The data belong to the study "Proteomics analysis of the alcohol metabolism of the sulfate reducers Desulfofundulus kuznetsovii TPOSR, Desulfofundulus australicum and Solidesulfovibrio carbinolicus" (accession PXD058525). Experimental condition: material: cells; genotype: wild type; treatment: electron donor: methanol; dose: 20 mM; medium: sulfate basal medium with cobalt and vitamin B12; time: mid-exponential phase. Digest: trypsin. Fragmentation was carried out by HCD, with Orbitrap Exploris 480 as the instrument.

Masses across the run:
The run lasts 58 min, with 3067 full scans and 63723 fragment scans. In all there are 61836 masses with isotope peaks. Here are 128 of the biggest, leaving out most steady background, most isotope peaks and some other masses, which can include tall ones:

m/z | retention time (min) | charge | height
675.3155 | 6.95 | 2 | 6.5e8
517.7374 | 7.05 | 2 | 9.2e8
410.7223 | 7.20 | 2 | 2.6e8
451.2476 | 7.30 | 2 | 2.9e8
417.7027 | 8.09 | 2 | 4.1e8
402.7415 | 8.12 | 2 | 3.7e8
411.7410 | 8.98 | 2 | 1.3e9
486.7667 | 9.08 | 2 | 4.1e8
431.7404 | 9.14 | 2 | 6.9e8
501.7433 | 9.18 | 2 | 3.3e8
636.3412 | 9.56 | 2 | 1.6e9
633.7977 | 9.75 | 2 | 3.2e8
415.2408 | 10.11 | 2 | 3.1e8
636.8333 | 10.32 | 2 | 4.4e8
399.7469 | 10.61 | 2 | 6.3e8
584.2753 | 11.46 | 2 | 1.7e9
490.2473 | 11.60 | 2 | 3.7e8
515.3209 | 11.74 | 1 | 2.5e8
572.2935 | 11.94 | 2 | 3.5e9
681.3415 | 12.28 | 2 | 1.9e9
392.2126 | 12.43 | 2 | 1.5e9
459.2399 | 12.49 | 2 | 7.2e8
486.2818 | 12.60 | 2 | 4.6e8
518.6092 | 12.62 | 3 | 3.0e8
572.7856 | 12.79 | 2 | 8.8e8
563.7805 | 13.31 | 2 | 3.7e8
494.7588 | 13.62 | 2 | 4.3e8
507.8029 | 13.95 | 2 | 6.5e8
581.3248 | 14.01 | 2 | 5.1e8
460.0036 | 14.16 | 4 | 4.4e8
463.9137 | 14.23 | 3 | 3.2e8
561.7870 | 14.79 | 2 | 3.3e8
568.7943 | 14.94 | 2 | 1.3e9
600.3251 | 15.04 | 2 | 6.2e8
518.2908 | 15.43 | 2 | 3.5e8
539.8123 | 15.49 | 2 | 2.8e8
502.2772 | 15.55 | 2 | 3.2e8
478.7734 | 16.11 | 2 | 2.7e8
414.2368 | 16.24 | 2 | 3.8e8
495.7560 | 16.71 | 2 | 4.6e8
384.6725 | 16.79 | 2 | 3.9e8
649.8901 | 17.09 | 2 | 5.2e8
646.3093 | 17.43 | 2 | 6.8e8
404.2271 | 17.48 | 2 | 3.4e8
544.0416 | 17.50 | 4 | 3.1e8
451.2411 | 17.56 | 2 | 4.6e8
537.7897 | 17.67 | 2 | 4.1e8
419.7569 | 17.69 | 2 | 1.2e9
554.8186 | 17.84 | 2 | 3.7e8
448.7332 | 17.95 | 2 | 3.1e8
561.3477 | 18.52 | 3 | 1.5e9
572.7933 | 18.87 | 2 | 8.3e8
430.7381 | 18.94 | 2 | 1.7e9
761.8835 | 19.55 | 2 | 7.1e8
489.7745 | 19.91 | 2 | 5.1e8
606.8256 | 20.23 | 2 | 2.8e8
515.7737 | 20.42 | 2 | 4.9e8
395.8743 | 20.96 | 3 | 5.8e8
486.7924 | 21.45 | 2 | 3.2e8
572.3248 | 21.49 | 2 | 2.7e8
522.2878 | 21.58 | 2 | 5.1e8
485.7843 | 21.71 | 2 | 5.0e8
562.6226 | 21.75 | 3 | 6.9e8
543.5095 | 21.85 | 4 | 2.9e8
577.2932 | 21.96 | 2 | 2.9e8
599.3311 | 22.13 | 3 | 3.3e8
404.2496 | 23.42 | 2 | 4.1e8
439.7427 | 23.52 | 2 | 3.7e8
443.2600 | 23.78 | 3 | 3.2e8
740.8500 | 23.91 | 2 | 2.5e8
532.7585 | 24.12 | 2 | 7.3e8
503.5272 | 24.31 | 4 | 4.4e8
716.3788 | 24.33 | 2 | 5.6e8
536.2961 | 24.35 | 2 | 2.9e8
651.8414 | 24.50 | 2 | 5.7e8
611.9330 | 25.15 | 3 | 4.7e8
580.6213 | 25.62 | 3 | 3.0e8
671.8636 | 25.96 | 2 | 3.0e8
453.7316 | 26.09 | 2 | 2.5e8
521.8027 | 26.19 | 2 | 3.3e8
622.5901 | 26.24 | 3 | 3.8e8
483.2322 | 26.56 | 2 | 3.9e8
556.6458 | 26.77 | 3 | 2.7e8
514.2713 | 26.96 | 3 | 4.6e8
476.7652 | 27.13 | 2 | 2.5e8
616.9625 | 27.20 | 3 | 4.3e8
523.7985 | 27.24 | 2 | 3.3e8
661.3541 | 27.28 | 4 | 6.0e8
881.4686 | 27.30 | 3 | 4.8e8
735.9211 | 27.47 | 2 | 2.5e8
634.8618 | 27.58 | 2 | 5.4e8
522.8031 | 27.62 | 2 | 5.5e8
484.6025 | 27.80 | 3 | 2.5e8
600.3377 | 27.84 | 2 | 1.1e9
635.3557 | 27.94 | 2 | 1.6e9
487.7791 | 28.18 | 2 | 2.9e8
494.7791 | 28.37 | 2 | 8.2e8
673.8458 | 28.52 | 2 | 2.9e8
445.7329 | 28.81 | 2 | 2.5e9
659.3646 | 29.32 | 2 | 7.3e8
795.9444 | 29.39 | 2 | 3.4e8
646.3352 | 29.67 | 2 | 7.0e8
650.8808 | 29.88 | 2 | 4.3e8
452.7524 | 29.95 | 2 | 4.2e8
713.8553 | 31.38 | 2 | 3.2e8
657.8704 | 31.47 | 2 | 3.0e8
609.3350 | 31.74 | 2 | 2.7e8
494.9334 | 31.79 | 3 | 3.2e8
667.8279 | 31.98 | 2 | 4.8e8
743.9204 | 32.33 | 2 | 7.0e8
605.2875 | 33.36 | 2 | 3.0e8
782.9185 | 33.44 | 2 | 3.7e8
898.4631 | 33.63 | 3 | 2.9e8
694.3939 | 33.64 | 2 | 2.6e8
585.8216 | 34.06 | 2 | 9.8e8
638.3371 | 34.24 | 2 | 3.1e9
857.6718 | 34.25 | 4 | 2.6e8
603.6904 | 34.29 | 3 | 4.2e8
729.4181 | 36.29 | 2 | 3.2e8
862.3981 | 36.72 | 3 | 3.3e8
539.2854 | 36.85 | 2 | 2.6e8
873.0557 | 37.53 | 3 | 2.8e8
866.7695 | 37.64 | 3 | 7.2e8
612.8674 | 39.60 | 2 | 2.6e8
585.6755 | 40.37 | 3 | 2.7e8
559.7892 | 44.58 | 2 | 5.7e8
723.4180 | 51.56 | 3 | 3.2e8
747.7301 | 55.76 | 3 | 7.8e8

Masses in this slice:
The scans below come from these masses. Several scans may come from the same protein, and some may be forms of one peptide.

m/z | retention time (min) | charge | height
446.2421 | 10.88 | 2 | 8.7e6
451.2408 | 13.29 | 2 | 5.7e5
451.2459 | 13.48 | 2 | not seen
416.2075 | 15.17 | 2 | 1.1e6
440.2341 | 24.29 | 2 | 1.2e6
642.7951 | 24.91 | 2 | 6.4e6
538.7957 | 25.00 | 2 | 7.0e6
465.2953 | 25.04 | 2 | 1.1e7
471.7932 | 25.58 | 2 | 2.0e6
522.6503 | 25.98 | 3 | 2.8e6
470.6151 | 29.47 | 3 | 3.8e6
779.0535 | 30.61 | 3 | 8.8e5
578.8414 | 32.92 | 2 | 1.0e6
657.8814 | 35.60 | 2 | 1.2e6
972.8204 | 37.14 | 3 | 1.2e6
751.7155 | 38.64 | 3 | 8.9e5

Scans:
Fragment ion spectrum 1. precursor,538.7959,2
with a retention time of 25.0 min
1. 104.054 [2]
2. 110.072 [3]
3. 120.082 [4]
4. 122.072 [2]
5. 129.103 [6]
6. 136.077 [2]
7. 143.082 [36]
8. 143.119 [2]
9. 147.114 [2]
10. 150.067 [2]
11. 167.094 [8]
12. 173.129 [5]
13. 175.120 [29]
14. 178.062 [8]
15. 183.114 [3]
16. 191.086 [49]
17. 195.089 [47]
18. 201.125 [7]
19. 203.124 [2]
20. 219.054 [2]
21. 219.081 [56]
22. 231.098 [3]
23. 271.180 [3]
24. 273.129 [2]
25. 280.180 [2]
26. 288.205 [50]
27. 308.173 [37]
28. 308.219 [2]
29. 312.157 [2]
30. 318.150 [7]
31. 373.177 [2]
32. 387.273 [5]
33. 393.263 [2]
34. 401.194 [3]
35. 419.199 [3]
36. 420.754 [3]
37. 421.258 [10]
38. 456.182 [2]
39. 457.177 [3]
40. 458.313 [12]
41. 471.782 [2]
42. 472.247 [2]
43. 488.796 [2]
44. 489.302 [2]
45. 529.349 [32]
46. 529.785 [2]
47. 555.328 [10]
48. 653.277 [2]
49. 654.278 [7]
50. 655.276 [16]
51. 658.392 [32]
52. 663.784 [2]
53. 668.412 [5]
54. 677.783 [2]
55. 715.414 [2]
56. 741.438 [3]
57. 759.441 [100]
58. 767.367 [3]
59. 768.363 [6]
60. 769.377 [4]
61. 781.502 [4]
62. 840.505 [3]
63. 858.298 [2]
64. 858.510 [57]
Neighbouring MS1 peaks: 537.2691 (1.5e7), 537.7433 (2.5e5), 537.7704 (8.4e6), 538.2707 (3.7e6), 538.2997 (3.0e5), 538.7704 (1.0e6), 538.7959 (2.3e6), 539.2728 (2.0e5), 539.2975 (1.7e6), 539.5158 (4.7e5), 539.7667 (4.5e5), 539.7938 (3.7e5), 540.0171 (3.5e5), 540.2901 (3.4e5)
Fragment ions: {"175.120": "y_1 +R", "288.205": "y_2 +L", "387.273": "y_3 +V", "458.313": "y_4 +A", "529.349": "y_5 +A", "658.392": "y_6 +E", "759.441": "y_7 +T", "858.510": "y_8 +V", "219.081": "b_2 +SM", "318.150": "b_3 +V", "419.199": "b_4 +T", "271.180": "y_2-NH3", "840.505": "y_8-H2O", "420.754": "y_8-H2O²⁺", "191.086": "a_2", "529.785": "precursor-H2O²⁺", "143.082": "int(AA)", "173.129": "int(VT-CO)", "183.114": "int(VT-H2O)", "201.125": "int(VT)", "231.098": "int(TE)", "373.177": "int(TEAA)", "104.054": "M immonium"}
Best match: SMVTEAAVLR
How sure: secure
Alternatives: none

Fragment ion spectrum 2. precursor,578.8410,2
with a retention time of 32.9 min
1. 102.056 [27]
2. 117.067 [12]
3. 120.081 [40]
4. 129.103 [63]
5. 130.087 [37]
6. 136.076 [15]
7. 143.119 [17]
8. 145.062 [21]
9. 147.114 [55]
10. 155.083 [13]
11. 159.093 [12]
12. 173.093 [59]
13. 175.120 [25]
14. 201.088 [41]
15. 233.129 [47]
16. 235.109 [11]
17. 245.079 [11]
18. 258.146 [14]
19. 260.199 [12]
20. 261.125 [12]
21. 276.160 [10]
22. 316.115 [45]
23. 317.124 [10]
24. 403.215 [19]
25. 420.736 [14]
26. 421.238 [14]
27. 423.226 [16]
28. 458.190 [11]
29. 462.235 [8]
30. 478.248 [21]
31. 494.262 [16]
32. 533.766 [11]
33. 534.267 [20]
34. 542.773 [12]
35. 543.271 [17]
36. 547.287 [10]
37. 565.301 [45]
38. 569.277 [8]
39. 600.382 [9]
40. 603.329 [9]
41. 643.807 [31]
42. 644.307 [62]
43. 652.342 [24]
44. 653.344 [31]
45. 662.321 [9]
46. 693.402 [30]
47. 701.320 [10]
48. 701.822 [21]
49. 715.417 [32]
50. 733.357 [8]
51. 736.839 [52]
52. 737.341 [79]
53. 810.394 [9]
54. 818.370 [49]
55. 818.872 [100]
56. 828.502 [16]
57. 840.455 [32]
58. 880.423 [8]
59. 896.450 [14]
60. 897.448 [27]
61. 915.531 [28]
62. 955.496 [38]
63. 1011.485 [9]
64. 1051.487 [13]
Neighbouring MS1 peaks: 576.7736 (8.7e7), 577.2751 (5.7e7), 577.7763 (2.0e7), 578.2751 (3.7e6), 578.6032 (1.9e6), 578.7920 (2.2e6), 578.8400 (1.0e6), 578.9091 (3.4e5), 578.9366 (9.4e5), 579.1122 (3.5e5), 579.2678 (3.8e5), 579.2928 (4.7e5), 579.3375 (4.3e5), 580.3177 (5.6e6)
Fragment ions: {"175.120": "y_1 +R", "600.382": "y_6", "715.417": "y_7 +D", "828.502": "y_8 +L", "915.531": "y_9 +S"}
Best match: AGLSLDALAVAR
How sure: probable
Alternatives: none

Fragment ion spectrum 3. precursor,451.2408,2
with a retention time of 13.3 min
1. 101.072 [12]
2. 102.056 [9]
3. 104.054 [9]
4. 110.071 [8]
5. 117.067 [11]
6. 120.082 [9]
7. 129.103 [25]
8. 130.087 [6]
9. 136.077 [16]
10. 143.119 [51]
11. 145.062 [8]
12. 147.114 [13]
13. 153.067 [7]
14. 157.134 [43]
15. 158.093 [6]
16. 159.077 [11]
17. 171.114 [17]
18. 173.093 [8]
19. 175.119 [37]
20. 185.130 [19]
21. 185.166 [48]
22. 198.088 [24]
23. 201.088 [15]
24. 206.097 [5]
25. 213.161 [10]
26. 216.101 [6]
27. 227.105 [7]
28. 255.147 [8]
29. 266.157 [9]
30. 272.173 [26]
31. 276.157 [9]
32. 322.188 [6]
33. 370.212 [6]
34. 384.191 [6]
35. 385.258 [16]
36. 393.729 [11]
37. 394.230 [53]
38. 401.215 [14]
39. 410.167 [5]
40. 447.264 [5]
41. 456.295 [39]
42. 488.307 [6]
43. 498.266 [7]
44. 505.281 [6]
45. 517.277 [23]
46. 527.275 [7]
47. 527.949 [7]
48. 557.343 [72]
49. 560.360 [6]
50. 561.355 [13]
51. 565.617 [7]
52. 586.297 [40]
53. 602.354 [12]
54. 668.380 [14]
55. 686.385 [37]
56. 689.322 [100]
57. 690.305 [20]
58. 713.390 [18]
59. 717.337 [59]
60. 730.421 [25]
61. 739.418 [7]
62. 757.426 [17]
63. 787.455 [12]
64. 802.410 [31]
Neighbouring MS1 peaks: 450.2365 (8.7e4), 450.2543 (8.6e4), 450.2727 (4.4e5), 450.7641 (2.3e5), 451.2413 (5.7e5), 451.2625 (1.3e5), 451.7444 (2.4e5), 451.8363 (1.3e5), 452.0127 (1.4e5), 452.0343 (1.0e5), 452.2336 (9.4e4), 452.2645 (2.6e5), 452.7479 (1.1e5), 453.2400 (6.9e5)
Fragment ions: {"175.119": "y_1 +R", "272.173": "y_2 +P", "385.258": "y_3 +L", "456.295": "y_4 +A", "557.343": "y_5 +T", "686.385": "y_6 +E", "757.426": "y_7 +A", "145.062": "b_2 +GS", "216.101": "b_3 +A", "158.093": "y_1-NH3", "255.147": "y_2-NH3", "668.380": "y_6-H2O", "739.418": "y_7-H2O", "370.212": "y_7-H2O²⁺", "198.088": "b_3-H2O", "117.067": "a_2", "102.056": "E immonium"}
Best match: GSAETALPR
How sure: secure
Alternatives: none

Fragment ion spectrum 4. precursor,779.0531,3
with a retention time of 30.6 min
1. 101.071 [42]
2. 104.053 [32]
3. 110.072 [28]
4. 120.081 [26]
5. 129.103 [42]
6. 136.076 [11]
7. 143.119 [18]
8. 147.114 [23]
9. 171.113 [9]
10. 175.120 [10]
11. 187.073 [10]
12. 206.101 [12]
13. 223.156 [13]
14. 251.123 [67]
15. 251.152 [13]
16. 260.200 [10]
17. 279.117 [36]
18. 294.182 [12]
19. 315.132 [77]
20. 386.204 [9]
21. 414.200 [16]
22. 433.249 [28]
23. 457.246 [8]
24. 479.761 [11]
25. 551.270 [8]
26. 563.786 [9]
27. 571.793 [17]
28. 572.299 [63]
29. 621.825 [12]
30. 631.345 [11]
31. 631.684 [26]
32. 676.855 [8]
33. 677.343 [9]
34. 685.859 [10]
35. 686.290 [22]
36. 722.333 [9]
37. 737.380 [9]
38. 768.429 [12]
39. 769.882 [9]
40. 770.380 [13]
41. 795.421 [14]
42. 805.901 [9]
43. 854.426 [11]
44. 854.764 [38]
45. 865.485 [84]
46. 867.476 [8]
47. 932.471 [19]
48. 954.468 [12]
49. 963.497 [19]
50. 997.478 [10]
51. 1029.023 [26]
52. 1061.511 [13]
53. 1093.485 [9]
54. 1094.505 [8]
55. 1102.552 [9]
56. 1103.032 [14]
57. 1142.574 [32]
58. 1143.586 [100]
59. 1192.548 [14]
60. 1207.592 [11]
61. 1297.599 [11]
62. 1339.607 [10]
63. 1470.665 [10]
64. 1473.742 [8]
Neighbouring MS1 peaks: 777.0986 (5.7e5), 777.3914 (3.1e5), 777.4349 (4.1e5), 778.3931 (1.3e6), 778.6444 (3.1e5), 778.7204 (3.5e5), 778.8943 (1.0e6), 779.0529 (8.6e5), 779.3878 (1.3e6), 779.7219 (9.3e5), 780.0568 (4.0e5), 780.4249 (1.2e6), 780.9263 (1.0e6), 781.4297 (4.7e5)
Fragment ions: {"147.114": "y_1 +K", "294.182": "y_2 +F", "457.246": "y_3 +Y", "768.429": "y_6 +PTL", "865.485": "y_7 +P", "433.249": "y_7²⁺", "1473.742": "y_13", "737.380": "y_13²⁺", "805.901": "y_14²⁺ +H", "963.497": "y_17²⁺ +TTL", "1029.023": "y_18²⁺ +M", "1102.552": "y_19²⁺ +F", "279.117": "b_2 +MF", "686.290": "b_12²⁺", "1470.665": "b_13 +V", "129.103": "y_1-H2O", "954.468": "y_17-H2O²⁺", "251.123": "a_2", "104.053": "M immonium", "110.072": "H immonium", "120.081": "F immonium", "136.076": "Y immonium"}
Best match: MFMTTLHHEGEGVPPTLYFK
How sure: secure
Alternatives: none

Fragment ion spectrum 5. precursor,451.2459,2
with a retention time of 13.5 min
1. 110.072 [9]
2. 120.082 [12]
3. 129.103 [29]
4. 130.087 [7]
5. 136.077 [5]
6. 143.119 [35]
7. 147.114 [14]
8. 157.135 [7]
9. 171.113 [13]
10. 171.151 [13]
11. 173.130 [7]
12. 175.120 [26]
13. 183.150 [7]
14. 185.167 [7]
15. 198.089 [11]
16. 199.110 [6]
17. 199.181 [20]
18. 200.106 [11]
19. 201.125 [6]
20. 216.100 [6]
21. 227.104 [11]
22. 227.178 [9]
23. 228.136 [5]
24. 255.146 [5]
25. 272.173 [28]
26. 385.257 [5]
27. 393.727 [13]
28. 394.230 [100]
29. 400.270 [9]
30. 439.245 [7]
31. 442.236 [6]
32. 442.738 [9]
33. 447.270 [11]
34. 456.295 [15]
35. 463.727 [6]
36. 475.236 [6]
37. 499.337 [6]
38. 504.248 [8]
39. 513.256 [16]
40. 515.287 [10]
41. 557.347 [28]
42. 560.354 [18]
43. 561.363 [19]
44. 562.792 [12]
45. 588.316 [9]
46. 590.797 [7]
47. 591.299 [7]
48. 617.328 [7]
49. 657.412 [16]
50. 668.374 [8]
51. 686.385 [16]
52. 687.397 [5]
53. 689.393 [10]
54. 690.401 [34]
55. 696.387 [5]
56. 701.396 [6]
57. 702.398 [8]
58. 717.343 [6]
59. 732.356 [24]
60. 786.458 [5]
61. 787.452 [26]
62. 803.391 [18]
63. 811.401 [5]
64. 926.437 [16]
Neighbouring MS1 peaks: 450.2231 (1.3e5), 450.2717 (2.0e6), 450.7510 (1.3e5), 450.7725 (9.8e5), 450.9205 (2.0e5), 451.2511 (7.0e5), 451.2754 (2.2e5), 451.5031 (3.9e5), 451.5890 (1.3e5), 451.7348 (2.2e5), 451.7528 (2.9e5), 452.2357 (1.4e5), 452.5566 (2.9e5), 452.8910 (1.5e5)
The same precursor as scan 3 and at about the same time. Shared peaks include scan 3's b_3, y_1, y_2, y_3, y_4, y_5 and y_6.
Fragment ions: {"175.120": "y_1 +R", "272.173": "y_2 +P", "385.257": "y_3 +L", "456.295": "y_4 +A", "557.347": "y_5 +T", "686.385": "y_6 +E", "216.100": "b_3 +GSA", "255.146": "y_2-NH3", "668.374": "y_6-H2O", "198.089": "b_3-H2O", "442.236": "precursor-H2O²⁺", "442.738": "precursor-NH3²⁺"}
Best match: GSAETALPR
How sure: secure
Alternatives: none

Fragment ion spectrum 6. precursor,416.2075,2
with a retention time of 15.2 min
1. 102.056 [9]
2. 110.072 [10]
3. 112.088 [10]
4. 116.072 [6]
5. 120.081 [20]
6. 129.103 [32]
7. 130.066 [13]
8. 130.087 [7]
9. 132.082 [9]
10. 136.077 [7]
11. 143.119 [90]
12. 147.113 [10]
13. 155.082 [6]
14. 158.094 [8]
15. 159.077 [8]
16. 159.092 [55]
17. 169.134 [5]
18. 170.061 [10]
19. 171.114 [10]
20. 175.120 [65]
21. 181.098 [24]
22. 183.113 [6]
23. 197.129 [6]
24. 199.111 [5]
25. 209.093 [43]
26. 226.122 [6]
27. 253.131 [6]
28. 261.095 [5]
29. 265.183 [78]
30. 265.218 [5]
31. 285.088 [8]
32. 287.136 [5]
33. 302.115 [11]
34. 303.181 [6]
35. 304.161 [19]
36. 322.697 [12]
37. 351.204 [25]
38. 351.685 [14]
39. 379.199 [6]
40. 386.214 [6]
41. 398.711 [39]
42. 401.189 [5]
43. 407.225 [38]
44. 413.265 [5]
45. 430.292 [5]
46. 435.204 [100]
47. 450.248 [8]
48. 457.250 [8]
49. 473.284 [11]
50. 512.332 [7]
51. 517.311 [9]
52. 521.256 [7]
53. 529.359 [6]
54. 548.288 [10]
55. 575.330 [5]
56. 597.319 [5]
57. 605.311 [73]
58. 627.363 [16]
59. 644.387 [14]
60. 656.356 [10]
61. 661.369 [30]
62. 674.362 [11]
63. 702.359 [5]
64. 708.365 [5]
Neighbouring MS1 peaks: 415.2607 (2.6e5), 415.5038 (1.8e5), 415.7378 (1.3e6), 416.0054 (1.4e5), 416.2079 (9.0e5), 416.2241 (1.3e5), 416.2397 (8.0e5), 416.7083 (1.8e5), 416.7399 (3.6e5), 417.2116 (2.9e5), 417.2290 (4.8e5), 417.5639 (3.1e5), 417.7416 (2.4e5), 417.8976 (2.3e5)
Fragment ions: {"175.120": "y_1 +R", "304.161": "y_2 +E", "435.204": "y_3 +M", "548.288": "y_4 +I", "605.311": "y_5 +G", "702.359": "y_6 +P", "351.685": "y_6²⁺", "158.094": "y_1-NH3", "287.136": "y_2-NH3", "209.093": "b_2-H2O", "379.199": "b_4-H2O", "102.056": "a_1", "199.111": "a_2", "112.088": "R-NH3 immonium"}
Best match: EPGIMER
How sure: secure
Alternatives: none
Likely also present: HQAIFEAM(+15.99)AGR (3+), giving y_3 303.181, b_4 450.248, y_5 521.256, b_5 597.319

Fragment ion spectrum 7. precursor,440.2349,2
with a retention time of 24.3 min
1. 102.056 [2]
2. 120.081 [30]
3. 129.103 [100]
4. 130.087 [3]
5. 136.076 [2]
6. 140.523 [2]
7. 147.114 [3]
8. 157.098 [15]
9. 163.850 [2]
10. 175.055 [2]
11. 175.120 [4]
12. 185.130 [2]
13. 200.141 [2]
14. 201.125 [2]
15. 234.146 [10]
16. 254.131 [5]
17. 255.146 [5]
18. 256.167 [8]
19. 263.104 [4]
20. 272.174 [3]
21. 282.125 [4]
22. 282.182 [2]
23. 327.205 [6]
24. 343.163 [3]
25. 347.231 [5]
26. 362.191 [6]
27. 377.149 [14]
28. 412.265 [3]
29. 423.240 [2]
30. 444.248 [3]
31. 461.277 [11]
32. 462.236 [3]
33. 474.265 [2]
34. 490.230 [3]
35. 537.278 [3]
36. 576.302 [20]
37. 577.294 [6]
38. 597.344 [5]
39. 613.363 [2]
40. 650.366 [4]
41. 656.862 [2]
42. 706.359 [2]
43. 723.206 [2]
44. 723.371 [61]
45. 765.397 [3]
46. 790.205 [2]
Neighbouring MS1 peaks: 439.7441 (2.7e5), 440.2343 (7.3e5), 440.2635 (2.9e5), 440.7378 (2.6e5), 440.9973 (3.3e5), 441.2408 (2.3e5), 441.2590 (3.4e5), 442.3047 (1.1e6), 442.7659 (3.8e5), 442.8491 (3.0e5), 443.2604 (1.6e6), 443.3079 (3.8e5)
Fragment ions: {"147.114": "y_1 +K", "234.146": "y_2 +S", "347.231": "y_3 +L", "461.277": "y_4 +N", "576.302": "y_5 +D", "723.371": "y_6 +F", "362.191": "y_6²⁺", "157.098": "b_2 +GV", "130.087": "y_1-NH3", "444.248": "y_4-NH3", "129.103": "a_2", "201.125": "int(LS)", "263.104": "int(FD)", "343.163": "int(DNL)", "377.149": "int(FDN)", "490.230": "int(FDNL)", "120.081": "F immonium"}
Best match: GVFDNLSK
How sure: secure
Alternatives: none

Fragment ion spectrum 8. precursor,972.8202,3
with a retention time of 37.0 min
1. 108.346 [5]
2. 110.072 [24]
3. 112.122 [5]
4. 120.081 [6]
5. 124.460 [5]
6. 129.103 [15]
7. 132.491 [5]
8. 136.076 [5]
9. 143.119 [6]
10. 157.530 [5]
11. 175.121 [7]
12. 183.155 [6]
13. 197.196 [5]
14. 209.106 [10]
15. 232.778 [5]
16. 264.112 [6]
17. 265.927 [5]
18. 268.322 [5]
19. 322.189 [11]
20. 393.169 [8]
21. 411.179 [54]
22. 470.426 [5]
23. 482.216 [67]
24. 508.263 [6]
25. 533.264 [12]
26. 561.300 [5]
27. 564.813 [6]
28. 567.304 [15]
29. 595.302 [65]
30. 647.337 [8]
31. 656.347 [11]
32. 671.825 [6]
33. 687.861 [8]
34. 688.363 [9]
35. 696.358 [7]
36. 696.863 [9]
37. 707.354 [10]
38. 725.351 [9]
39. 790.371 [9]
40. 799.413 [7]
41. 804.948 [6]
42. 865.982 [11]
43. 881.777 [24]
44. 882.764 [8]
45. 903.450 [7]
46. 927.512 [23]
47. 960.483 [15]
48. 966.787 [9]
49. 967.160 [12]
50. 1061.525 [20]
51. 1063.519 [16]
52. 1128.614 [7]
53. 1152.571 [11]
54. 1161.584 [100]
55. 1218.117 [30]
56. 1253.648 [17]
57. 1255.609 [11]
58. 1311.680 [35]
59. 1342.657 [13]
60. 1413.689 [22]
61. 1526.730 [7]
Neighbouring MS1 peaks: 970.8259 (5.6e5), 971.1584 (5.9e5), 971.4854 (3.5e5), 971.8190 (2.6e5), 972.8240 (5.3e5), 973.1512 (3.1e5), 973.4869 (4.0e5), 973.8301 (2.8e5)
Fragment ions: {"175.121": "y_1 +R", "533.264": "y_5", "790.371": "y_8 +AAD", "903.450": "y_9 +L", "960.483": "y_10 +G", "1061.525": "y_11 +T", "1255.609": "y_13 +GH", "1342.657": "y_14 +S", "671.825": "y_14²⁺", "1413.689": "y_15 +A", "707.354": "y_15²⁺", "1526.730": "y_16 +L", "799.413": "y_17²⁺ +A", "1063.519": "y_22²⁺", "1161.584": "y_24²⁺ +PV", "1218.117": "y_25²⁺ +L", "1253.648": "y_26²⁺ +A", "881.777": "y_27³⁺ +H", "411.179": "b_3 +SWH", "482.216": "b_4 +A", "595.302": "b_5 +L", "1152.571": "y_24-H2O²⁺", "393.169": "b_3-H2O", "567.304": "a_5", "967.160": "precursor-NH3³⁺", "209.106": "int(HA)", "322.189": "int(HAL)", "110.072": "H immonium"}
Best match: SWHALPVNDALDALASGHTGLAADEAASR
How sure: secure
Alternatives: none

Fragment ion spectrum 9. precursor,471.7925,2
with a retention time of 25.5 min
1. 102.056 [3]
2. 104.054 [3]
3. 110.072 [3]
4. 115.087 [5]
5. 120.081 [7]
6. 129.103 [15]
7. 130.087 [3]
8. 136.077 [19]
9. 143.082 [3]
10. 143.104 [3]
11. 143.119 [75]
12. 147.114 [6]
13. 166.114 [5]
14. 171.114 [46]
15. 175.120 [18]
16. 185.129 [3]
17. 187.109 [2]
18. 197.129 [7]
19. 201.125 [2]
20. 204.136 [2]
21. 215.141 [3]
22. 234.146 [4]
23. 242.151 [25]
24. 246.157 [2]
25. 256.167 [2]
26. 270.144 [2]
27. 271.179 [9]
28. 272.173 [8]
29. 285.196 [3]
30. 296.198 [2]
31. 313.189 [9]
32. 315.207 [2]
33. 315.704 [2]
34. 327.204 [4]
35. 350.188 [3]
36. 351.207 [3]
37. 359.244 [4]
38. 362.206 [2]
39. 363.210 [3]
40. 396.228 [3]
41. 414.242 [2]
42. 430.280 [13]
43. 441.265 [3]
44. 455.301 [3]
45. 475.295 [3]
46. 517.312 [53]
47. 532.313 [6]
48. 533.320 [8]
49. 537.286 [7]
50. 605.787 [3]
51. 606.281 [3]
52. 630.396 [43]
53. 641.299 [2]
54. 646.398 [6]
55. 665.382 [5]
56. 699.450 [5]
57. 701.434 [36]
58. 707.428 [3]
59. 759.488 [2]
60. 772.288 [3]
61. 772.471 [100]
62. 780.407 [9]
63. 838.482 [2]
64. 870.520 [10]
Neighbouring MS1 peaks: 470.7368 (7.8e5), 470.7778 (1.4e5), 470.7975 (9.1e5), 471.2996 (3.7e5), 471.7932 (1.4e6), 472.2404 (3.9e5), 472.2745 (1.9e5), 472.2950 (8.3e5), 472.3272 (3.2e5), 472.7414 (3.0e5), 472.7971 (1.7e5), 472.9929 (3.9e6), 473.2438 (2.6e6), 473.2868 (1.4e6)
Fragment ions: {"175.120": "y_1 +R", "246.157": "y_2 +A", "359.244": "y_3 +L", "430.280": "y_4 +A", "517.312": "y_5 +S", "630.396": "y_6 +L", "315.704": "y_6²⁺", "701.434": "y_7 +A", "772.471": "y_8 +A", "171.114": "b_2 +AV", "242.151": "b_3 +A", "313.189": "b_4 +A", "143.119": "a_2", "285.196": "a_4", "115.087": "int(AA-CO)", "143.082": "int(AA)", "185.129": "int(AL)", "201.125": "int(LS)", "256.167": "int(AAL)"}
Best match: AVAALSALAR
How sure: secure
Alternatives: none

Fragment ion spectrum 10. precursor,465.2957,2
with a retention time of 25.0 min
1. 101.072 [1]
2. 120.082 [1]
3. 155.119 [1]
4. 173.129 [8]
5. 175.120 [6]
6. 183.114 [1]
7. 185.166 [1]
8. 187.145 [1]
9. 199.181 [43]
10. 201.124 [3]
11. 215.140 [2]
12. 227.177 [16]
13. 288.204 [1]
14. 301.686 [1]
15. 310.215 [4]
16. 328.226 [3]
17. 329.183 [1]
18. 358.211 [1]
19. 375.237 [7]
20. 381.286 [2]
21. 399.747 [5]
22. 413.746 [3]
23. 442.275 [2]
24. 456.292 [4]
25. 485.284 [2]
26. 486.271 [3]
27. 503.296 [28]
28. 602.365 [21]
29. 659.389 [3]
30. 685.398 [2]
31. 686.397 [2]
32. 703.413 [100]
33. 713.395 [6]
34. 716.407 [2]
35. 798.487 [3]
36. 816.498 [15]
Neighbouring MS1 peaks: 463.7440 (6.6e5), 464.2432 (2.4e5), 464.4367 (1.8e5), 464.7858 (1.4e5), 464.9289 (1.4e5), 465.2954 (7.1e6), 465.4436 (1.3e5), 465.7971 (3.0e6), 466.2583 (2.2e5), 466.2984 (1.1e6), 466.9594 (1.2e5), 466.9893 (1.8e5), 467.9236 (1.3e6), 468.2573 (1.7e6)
Fragment ions: {"175.120": "y_1 +R", "288.204": "y_2 +L", "375.237": "y_3 +S", "503.296": "y_4 +Q", "602.365": "y_5 +V", "301.686": "y_5²⁺", "703.413": "y_6 +T", "816.498": "y_7 +L", "227.177": "b_2 +LL", "328.226": "b_3 +T", "358.211": "y_3-NH3", "485.284": "y_4-H2O", "486.271": "y_4-NH3", "685.398": "y_6-H2O", "798.487": "y_7-H2O", "399.747": "y_7-H2O²⁺", "310.215": "b_3-H2O", "199.181": "a_2", "456.292": "precursor-H2O²⁺", "173.129": "int(TV-CO)", "183.114": "int(TV-H2O)", "187.145": "int(LT-CO)", "201.124": "int(TV)", "215.140": "int(LT)", "329.183": "int(TVQ)", "101.072": "Q immonium"}
Best match: LLTVQSLR
How sure: secure
Alternatives: none

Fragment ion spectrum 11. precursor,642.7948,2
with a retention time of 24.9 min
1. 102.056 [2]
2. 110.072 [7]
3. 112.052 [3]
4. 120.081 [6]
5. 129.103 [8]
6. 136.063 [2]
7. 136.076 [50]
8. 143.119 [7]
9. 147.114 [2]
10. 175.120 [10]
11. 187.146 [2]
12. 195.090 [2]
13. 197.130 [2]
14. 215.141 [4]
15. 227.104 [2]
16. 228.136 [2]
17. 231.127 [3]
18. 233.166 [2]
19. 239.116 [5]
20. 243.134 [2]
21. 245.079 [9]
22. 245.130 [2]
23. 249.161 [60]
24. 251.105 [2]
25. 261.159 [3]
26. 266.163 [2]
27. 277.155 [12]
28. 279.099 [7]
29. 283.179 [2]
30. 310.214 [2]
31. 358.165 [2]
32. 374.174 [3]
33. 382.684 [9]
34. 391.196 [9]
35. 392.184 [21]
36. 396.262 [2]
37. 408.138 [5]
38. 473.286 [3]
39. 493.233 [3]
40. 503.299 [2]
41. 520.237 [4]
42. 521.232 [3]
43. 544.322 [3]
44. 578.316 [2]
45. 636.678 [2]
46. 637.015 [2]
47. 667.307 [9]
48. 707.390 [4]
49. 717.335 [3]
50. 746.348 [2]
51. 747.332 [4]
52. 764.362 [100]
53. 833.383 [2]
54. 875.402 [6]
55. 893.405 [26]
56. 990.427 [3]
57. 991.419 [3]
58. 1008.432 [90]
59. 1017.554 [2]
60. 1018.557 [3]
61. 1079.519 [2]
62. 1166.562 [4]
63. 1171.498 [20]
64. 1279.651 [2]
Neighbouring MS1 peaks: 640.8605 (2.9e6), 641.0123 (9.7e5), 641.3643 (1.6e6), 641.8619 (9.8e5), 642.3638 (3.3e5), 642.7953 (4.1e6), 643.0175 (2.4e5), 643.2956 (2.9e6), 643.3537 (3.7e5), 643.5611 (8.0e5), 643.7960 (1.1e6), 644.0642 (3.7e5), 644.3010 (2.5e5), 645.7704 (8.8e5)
Fragment ions: {"175.120": "y_1 +R", "391.196": "y_3 +SE", "520.237": "y_4 +E", "667.307": "y_5 +F", "764.362": "y_6 +P", "382.684": "y_6²⁺", "893.405": "y_7 +E", "1008.432": "y_8 +D", "1171.498": "y_9 +Y", "277.155": "b_2 +LY", "392.184": "b_3 +D", "521.232": "b_4 +E", "746.348": "y_6-H2O", "875.402": "y_7-H2O", "990.427": "y_8-H2O", "374.174": "b_3-H2O", "747.332": "b_6-H2O", "249.161": "a_2", "493.233": "a_4", "227.104": "int(EP)", "245.079": "int(DE)", "245.130": "int(PF)", "251.105": "int(YD-CO)", "279.099": "int(YD)", "102.056": "E immonium", "120.081": "F immonium", "136.076": "Y immonium"}
Best match: LYDEPFESER
How sure: secure
Alternatives: none

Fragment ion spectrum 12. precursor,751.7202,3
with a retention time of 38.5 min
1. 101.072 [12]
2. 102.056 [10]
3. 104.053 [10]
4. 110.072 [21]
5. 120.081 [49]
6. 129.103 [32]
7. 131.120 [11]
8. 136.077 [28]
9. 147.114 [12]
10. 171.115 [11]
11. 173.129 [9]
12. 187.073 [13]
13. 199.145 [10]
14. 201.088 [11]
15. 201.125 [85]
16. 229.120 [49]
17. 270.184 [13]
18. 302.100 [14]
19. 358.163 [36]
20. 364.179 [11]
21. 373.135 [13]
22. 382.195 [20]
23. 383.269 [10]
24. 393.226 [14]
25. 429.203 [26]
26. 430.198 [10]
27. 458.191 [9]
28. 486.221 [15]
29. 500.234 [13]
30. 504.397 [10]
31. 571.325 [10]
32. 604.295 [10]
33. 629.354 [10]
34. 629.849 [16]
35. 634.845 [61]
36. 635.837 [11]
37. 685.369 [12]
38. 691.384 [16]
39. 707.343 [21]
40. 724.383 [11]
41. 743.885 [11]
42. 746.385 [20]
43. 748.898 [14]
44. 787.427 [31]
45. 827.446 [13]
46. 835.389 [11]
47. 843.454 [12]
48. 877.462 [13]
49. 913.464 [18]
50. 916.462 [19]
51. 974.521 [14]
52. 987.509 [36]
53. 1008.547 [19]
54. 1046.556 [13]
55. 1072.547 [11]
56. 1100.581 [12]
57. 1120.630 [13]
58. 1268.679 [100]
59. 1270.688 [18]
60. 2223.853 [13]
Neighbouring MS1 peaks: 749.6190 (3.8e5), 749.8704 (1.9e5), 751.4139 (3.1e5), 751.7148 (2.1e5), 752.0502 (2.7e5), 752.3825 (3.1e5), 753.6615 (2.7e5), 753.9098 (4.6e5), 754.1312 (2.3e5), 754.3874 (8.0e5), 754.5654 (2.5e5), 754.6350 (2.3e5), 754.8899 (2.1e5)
Fragment ions: {"393.226": "y_3 +FAR", "629.354": "y_5 +HV", "787.427": "y_7 +GT", "916.462": "y_8 +E", "987.509": "y_9 +A", "1100.581": "y_10 +L", "1268.679": "y_12 +PA", "634.845": "y_12²⁺", "691.384": "y_13²⁺ +L", "748.898": "y_14²⁺ +D", "877.462": "y_17²⁺ +ADA", "229.120": "b_2 +DI", "358.163": "b_3 +E", "429.203": "b_4 +A", "500.234": "b_5 +A", "201.125": "a_2", "187.073": "int(AD)", "201.088": "int(EA)", "302.100": "int(DAD)", "373.135": "int(ADAD)", "102.056": "E immonium", "110.072": "H immonium", "120.081": "F immonium"}
Best match: DIEAAADADLPALAEGTHVFAR
How sure: probable
Alternatives: none
Likely also present: VVAIIGPTLSQQAFAANPIADR (3+), giving b_2 199.145, b_3 270.184, b_4 383.269, y_5 571.325, y_6 685.369

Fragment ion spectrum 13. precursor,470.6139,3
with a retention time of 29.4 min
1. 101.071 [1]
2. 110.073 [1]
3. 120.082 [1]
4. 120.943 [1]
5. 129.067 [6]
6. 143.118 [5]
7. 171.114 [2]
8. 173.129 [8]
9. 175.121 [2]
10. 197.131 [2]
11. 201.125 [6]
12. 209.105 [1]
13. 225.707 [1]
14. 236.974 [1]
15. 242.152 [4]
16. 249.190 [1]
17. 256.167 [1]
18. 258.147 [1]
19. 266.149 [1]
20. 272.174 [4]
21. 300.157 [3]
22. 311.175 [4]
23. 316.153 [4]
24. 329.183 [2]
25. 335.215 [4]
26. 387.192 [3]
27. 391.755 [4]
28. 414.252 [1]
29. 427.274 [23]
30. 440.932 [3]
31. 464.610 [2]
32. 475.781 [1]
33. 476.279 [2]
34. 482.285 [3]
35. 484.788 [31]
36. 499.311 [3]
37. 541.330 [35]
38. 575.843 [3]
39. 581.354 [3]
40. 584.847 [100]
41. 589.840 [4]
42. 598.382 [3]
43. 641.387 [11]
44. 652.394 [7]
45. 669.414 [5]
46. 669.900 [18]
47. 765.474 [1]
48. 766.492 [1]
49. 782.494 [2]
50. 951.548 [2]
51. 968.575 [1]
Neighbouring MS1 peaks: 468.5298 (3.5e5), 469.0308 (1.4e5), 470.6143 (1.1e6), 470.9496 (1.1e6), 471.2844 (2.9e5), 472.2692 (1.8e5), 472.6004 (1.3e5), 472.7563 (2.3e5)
Fragment ions: {"175.121": "y_1 +R", "272.174": "y_2 +P", "499.311": "y_4 +AR", "598.382": "y_5 +V", "669.414": "y_6 +A", "335.215": "y_6²⁺", "391.755": "y_7²⁺ +L", "427.274": "y_8²⁺ +A", "968.575": "y_9 +D", "484.788": "y_9²⁺", "541.330": "y_10²⁺ +L", "584.847": "y_11²⁺ +S", "641.387": "y_12²⁺ +L", "669.900": "y_13²⁺ +G", "129.067": "b_2 +AG", "242.152": "b_3 +L", "329.183": "b_4 +S", "482.285": "y_4-NH3", "581.354": "y_5-NH3", "652.394": "y_6-NH3", "765.474": "y_7-NH3", "951.548": "y_9-NH3", "475.781": "y_9-H2O²⁺", "476.279": "y_9-NH3²⁺", "575.843": "y_11-H2O²⁺", "311.175": "b_4-H2O", "101.071": "a_2", "464.610": "precursor-H2O³⁺", "143.118": "int(GL-CO)", "171.114": "int(GL)", "173.129": "int(LS-CO)", "201.125": "int(LS)", "256.167": "int(ALA)", "258.147": "int(GLS)", "300.157": "int(LDA)", "316.153": "int(SLD)", "387.192": "int(SLDA)"}
Best match: AGLSLDALAVARPR
How sure: secure
Alternatives: none

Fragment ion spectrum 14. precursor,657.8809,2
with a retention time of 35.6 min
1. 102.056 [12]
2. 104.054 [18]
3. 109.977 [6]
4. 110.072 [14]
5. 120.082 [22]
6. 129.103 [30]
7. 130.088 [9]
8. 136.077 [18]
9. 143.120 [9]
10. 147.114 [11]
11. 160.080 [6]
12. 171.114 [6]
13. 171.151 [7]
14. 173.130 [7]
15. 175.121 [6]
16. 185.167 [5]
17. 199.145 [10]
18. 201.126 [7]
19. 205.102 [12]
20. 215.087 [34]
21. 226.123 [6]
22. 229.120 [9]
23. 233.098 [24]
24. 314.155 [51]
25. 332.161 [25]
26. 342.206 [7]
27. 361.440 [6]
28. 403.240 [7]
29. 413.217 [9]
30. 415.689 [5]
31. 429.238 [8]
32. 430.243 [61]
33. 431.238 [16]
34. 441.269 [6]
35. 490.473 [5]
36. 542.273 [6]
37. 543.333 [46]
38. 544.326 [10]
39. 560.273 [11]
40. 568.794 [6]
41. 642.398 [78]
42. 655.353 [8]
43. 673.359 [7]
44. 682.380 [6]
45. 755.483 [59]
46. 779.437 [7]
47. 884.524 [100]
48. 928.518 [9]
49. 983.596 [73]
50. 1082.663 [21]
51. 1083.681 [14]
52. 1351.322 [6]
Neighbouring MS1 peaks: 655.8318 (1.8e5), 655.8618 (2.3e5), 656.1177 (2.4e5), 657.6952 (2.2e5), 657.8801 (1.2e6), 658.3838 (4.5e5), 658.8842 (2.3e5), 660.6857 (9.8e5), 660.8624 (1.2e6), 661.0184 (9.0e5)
Fragment ions: {"175.121": "y_1 +R", "430.243": "y_4 +PTG", "543.333": "y_5 +L", "642.398": "y_6 +V", "755.483": "y_7 +I", "884.524": "y_8 +E", "983.596": "y_9 +V", "1082.663": "y_10 +V", "233.098": "b_2 +MT", "332.161": "b_3 +V", "431.238": "b_4 +V", "560.273": "b_5 +E", "673.359": "b_6 +I", "215.087": "b_2-H2O", "314.155": "b_3-H2O", "413.217": "b_4-H2O", "542.273": "b_5-H2O", "655.353": "b_6-H2O", "205.102": "a_2", "403.240": "a_4", "171.151": "int(VV-CO)", "173.130": "int(TV-CO)", "199.145": "int(VV)", "201.126": "int(TV)", "229.120": "int(VE)", "342.206": "int(VEI)", "429.238": "int(TVVE)", "102.056": "E immonium", "104.054": "M immonium"}
Best match: MTVVEIVLPTGR
How sure: secure
Alternatives: none

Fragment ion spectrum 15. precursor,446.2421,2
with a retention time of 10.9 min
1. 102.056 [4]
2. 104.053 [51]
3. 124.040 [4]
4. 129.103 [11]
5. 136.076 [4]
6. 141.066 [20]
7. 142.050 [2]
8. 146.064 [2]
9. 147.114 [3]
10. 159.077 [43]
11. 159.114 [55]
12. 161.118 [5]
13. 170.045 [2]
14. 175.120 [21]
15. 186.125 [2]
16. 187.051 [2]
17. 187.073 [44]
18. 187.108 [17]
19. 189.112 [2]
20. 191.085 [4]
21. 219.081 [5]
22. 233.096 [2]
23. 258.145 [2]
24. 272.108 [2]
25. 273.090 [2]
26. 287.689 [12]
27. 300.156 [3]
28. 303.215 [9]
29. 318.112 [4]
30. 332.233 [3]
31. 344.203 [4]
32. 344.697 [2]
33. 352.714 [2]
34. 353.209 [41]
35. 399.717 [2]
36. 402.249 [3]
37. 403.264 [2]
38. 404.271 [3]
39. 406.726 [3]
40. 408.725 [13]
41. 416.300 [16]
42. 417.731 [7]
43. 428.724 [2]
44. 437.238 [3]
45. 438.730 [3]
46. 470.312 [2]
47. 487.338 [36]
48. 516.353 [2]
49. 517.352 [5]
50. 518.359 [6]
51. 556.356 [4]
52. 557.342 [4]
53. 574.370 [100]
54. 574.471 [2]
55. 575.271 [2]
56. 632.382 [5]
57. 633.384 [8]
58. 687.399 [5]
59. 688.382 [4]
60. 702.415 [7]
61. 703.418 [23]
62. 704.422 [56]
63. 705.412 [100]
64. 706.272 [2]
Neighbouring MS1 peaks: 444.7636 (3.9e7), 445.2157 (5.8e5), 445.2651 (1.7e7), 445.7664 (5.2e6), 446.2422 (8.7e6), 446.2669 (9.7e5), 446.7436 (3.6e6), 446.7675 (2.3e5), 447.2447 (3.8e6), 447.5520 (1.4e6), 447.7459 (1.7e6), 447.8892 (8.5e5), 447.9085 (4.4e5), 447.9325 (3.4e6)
Fragment ions: {"175.120": "y_1 +R", "303.215": "y_2 +K", "416.300": "y_3 +L", "487.338": "y_4 +A", "574.370": "y_5 +S", "287.689": "y_5²⁺", "705.412": "y_6 +M", "353.209": "y_6²⁺", "417.731": "y_7²⁺ +E", "187.073": "b_2 +GE", "318.112": "b_3 +M", "470.312": "y_4-NH3", "556.356": "y_5-H2O", "557.342": "y_5-NH3", "687.399": "y_6-H2O", "688.382": "y_6-NH3", "344.203": "y_6-H2O²⁺", "344.697": "y_6-NH3²⁺", "408.725": "y_7-H2O²⁺", "159.077": "a_2", "437.238": "precursor-H2O²⁺", "191.085": "int(MS-CO)", "219.081": "int(MS)", "102.056": "E immonium", "104.053": "M immonium"}
Best match: GEMSALKR
How sure: secure
Alternatives: none
Likely also present: SVADLAGKK (2+), giving y_1 147.114, b_2 187.108, b_3 258.145, y_3 332.233, y_5 516.353, y_7 702.415

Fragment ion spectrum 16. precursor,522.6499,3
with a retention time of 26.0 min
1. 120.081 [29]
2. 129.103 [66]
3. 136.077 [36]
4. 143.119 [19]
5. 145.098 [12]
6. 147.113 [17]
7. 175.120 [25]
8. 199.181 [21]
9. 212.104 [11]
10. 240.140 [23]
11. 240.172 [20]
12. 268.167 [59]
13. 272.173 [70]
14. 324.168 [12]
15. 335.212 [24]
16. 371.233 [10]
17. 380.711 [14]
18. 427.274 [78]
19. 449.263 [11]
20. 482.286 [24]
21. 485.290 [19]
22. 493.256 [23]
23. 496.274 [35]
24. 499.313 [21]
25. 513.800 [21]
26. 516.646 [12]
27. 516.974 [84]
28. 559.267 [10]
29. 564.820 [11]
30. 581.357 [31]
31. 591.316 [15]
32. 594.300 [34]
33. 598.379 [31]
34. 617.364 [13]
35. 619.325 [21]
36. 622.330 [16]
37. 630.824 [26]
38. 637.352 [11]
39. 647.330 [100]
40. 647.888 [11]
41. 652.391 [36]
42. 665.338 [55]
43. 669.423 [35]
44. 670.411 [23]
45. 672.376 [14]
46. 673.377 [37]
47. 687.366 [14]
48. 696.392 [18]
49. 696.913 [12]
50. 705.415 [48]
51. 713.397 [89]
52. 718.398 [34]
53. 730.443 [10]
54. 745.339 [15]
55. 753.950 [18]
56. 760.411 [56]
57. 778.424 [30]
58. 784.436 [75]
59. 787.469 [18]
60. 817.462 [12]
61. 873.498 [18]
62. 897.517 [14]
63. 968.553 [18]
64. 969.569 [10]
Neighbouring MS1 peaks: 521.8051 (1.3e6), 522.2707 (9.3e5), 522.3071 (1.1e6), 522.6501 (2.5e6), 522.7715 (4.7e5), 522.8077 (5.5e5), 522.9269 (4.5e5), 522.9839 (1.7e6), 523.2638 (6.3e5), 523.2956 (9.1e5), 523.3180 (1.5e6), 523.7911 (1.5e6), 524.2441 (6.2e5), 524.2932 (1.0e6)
Against scan 13, this peptide measures about 156.11 Da heavier. Shared peaks include that scan's y_1, y_2, y_4, y_5, y_6, y_6²⁺ and y_8²⁺. Shifted by that mass: scan 13's b_4 to 485.290 (b_5 here).
Fragment ions: {"175.120": "y_1 +R", "272.173": "y_2 +P", "499.313": "y_4 +AR", "598.379": "y_5 +V", "669.423": "y_6 +A", "335.212": "y_6²⁺", "427.274": "y_8²⁺ +AL", "705.415": "y_14²⁺", "485.290": "b_5", "713.397": "b_7 +LD", "784.436": "b_8 +A", "897.517": "b_9 +L", "449.263": "b_9²⁺", "968.553": "b_10 +A", "647.888": "b_13²⁺ +VAR", "482.286": "y_4-NH3", "581.357": "y_5-NH3", "652.391": "y_6-NH3", "696.913": "y_14-NH3²⁺", "516.646": "precursor-H2O³⁺", "516.974": "precursor-NH3³⁺", "371.233": "int(GLSL)"}
Best match: RAGLSLDALAVARPR
How sure: secure
Alternatives: none

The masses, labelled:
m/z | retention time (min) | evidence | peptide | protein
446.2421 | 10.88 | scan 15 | GEMSALKR | Carbonate dehydratase (A0A4P6HMV4)
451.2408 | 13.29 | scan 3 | GSAETALPR | Carbonate dehydratase (A0A4P6HMV4)
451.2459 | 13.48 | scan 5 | GSAETALPR | Carbonate dehydratase (A0A4P6HMV4)
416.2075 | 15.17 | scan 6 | EPGIMER | Carbonate dehydratase (A0A4P6HMV4)
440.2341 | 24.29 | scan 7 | GVFDNLSK | Carbonate dehydratase (A0A4P6HMV4)
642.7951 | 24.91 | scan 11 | LYDEPFESER | Carbonate dehydratase (A0A4P6HMV4)
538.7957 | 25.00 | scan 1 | SMVTEAAVLR | Carbonate dehydratase (A0A4P6HMV4)
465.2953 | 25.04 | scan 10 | LLTVQSLR | Carbonate dehydratase (A0A4P6HMV4)
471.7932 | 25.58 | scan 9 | AVAALSALAR | Carbonate dehydratase (A0A4P6HMV4)
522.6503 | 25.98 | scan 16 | RAGLSLDALAVARPR | Carbonate dehydratase (A0A4P6HMV4)
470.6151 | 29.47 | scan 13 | AGLSLDALAVARPR | Carbonate dehydratase (A0A4P6HMV4)
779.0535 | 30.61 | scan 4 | MFMTTLHHEGEGVPPTLYFK | Carbonate dehydratase (A0A4P6HMV4)
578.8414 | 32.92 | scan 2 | AGLSLDALAVAR | Carbonate dehydratase (A0A4P6HMV4)
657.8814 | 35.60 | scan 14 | MTVVEIVLPTGR | Carbonate dehydratase (A0A4P6HMV4)
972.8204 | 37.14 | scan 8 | SWHALPVNDALDALASGHTGLAADEAASR | Carbonate dehydratase (A0A4P6HMV4)
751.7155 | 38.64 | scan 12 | DIEAAADADLPALAEGTHVFAR | Carbonate dehydratase (A0A4P6HMV4)

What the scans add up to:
- Scans 1, 2, 3, 4, 5, 6, 7, 8, 9, 10, 11, 12, 13, 14, 15 and 16: 15 peptides of Carbonate dehydratase (C3Y92_15405, A0A4P6HMV4, Solidesulfovibrio carbinolicus). These scans cover residues 9-37, 50-57, 107-126, 158-165, 341-352, 407-460, 575-596, 671-678 and 732-738 of its 886 residues.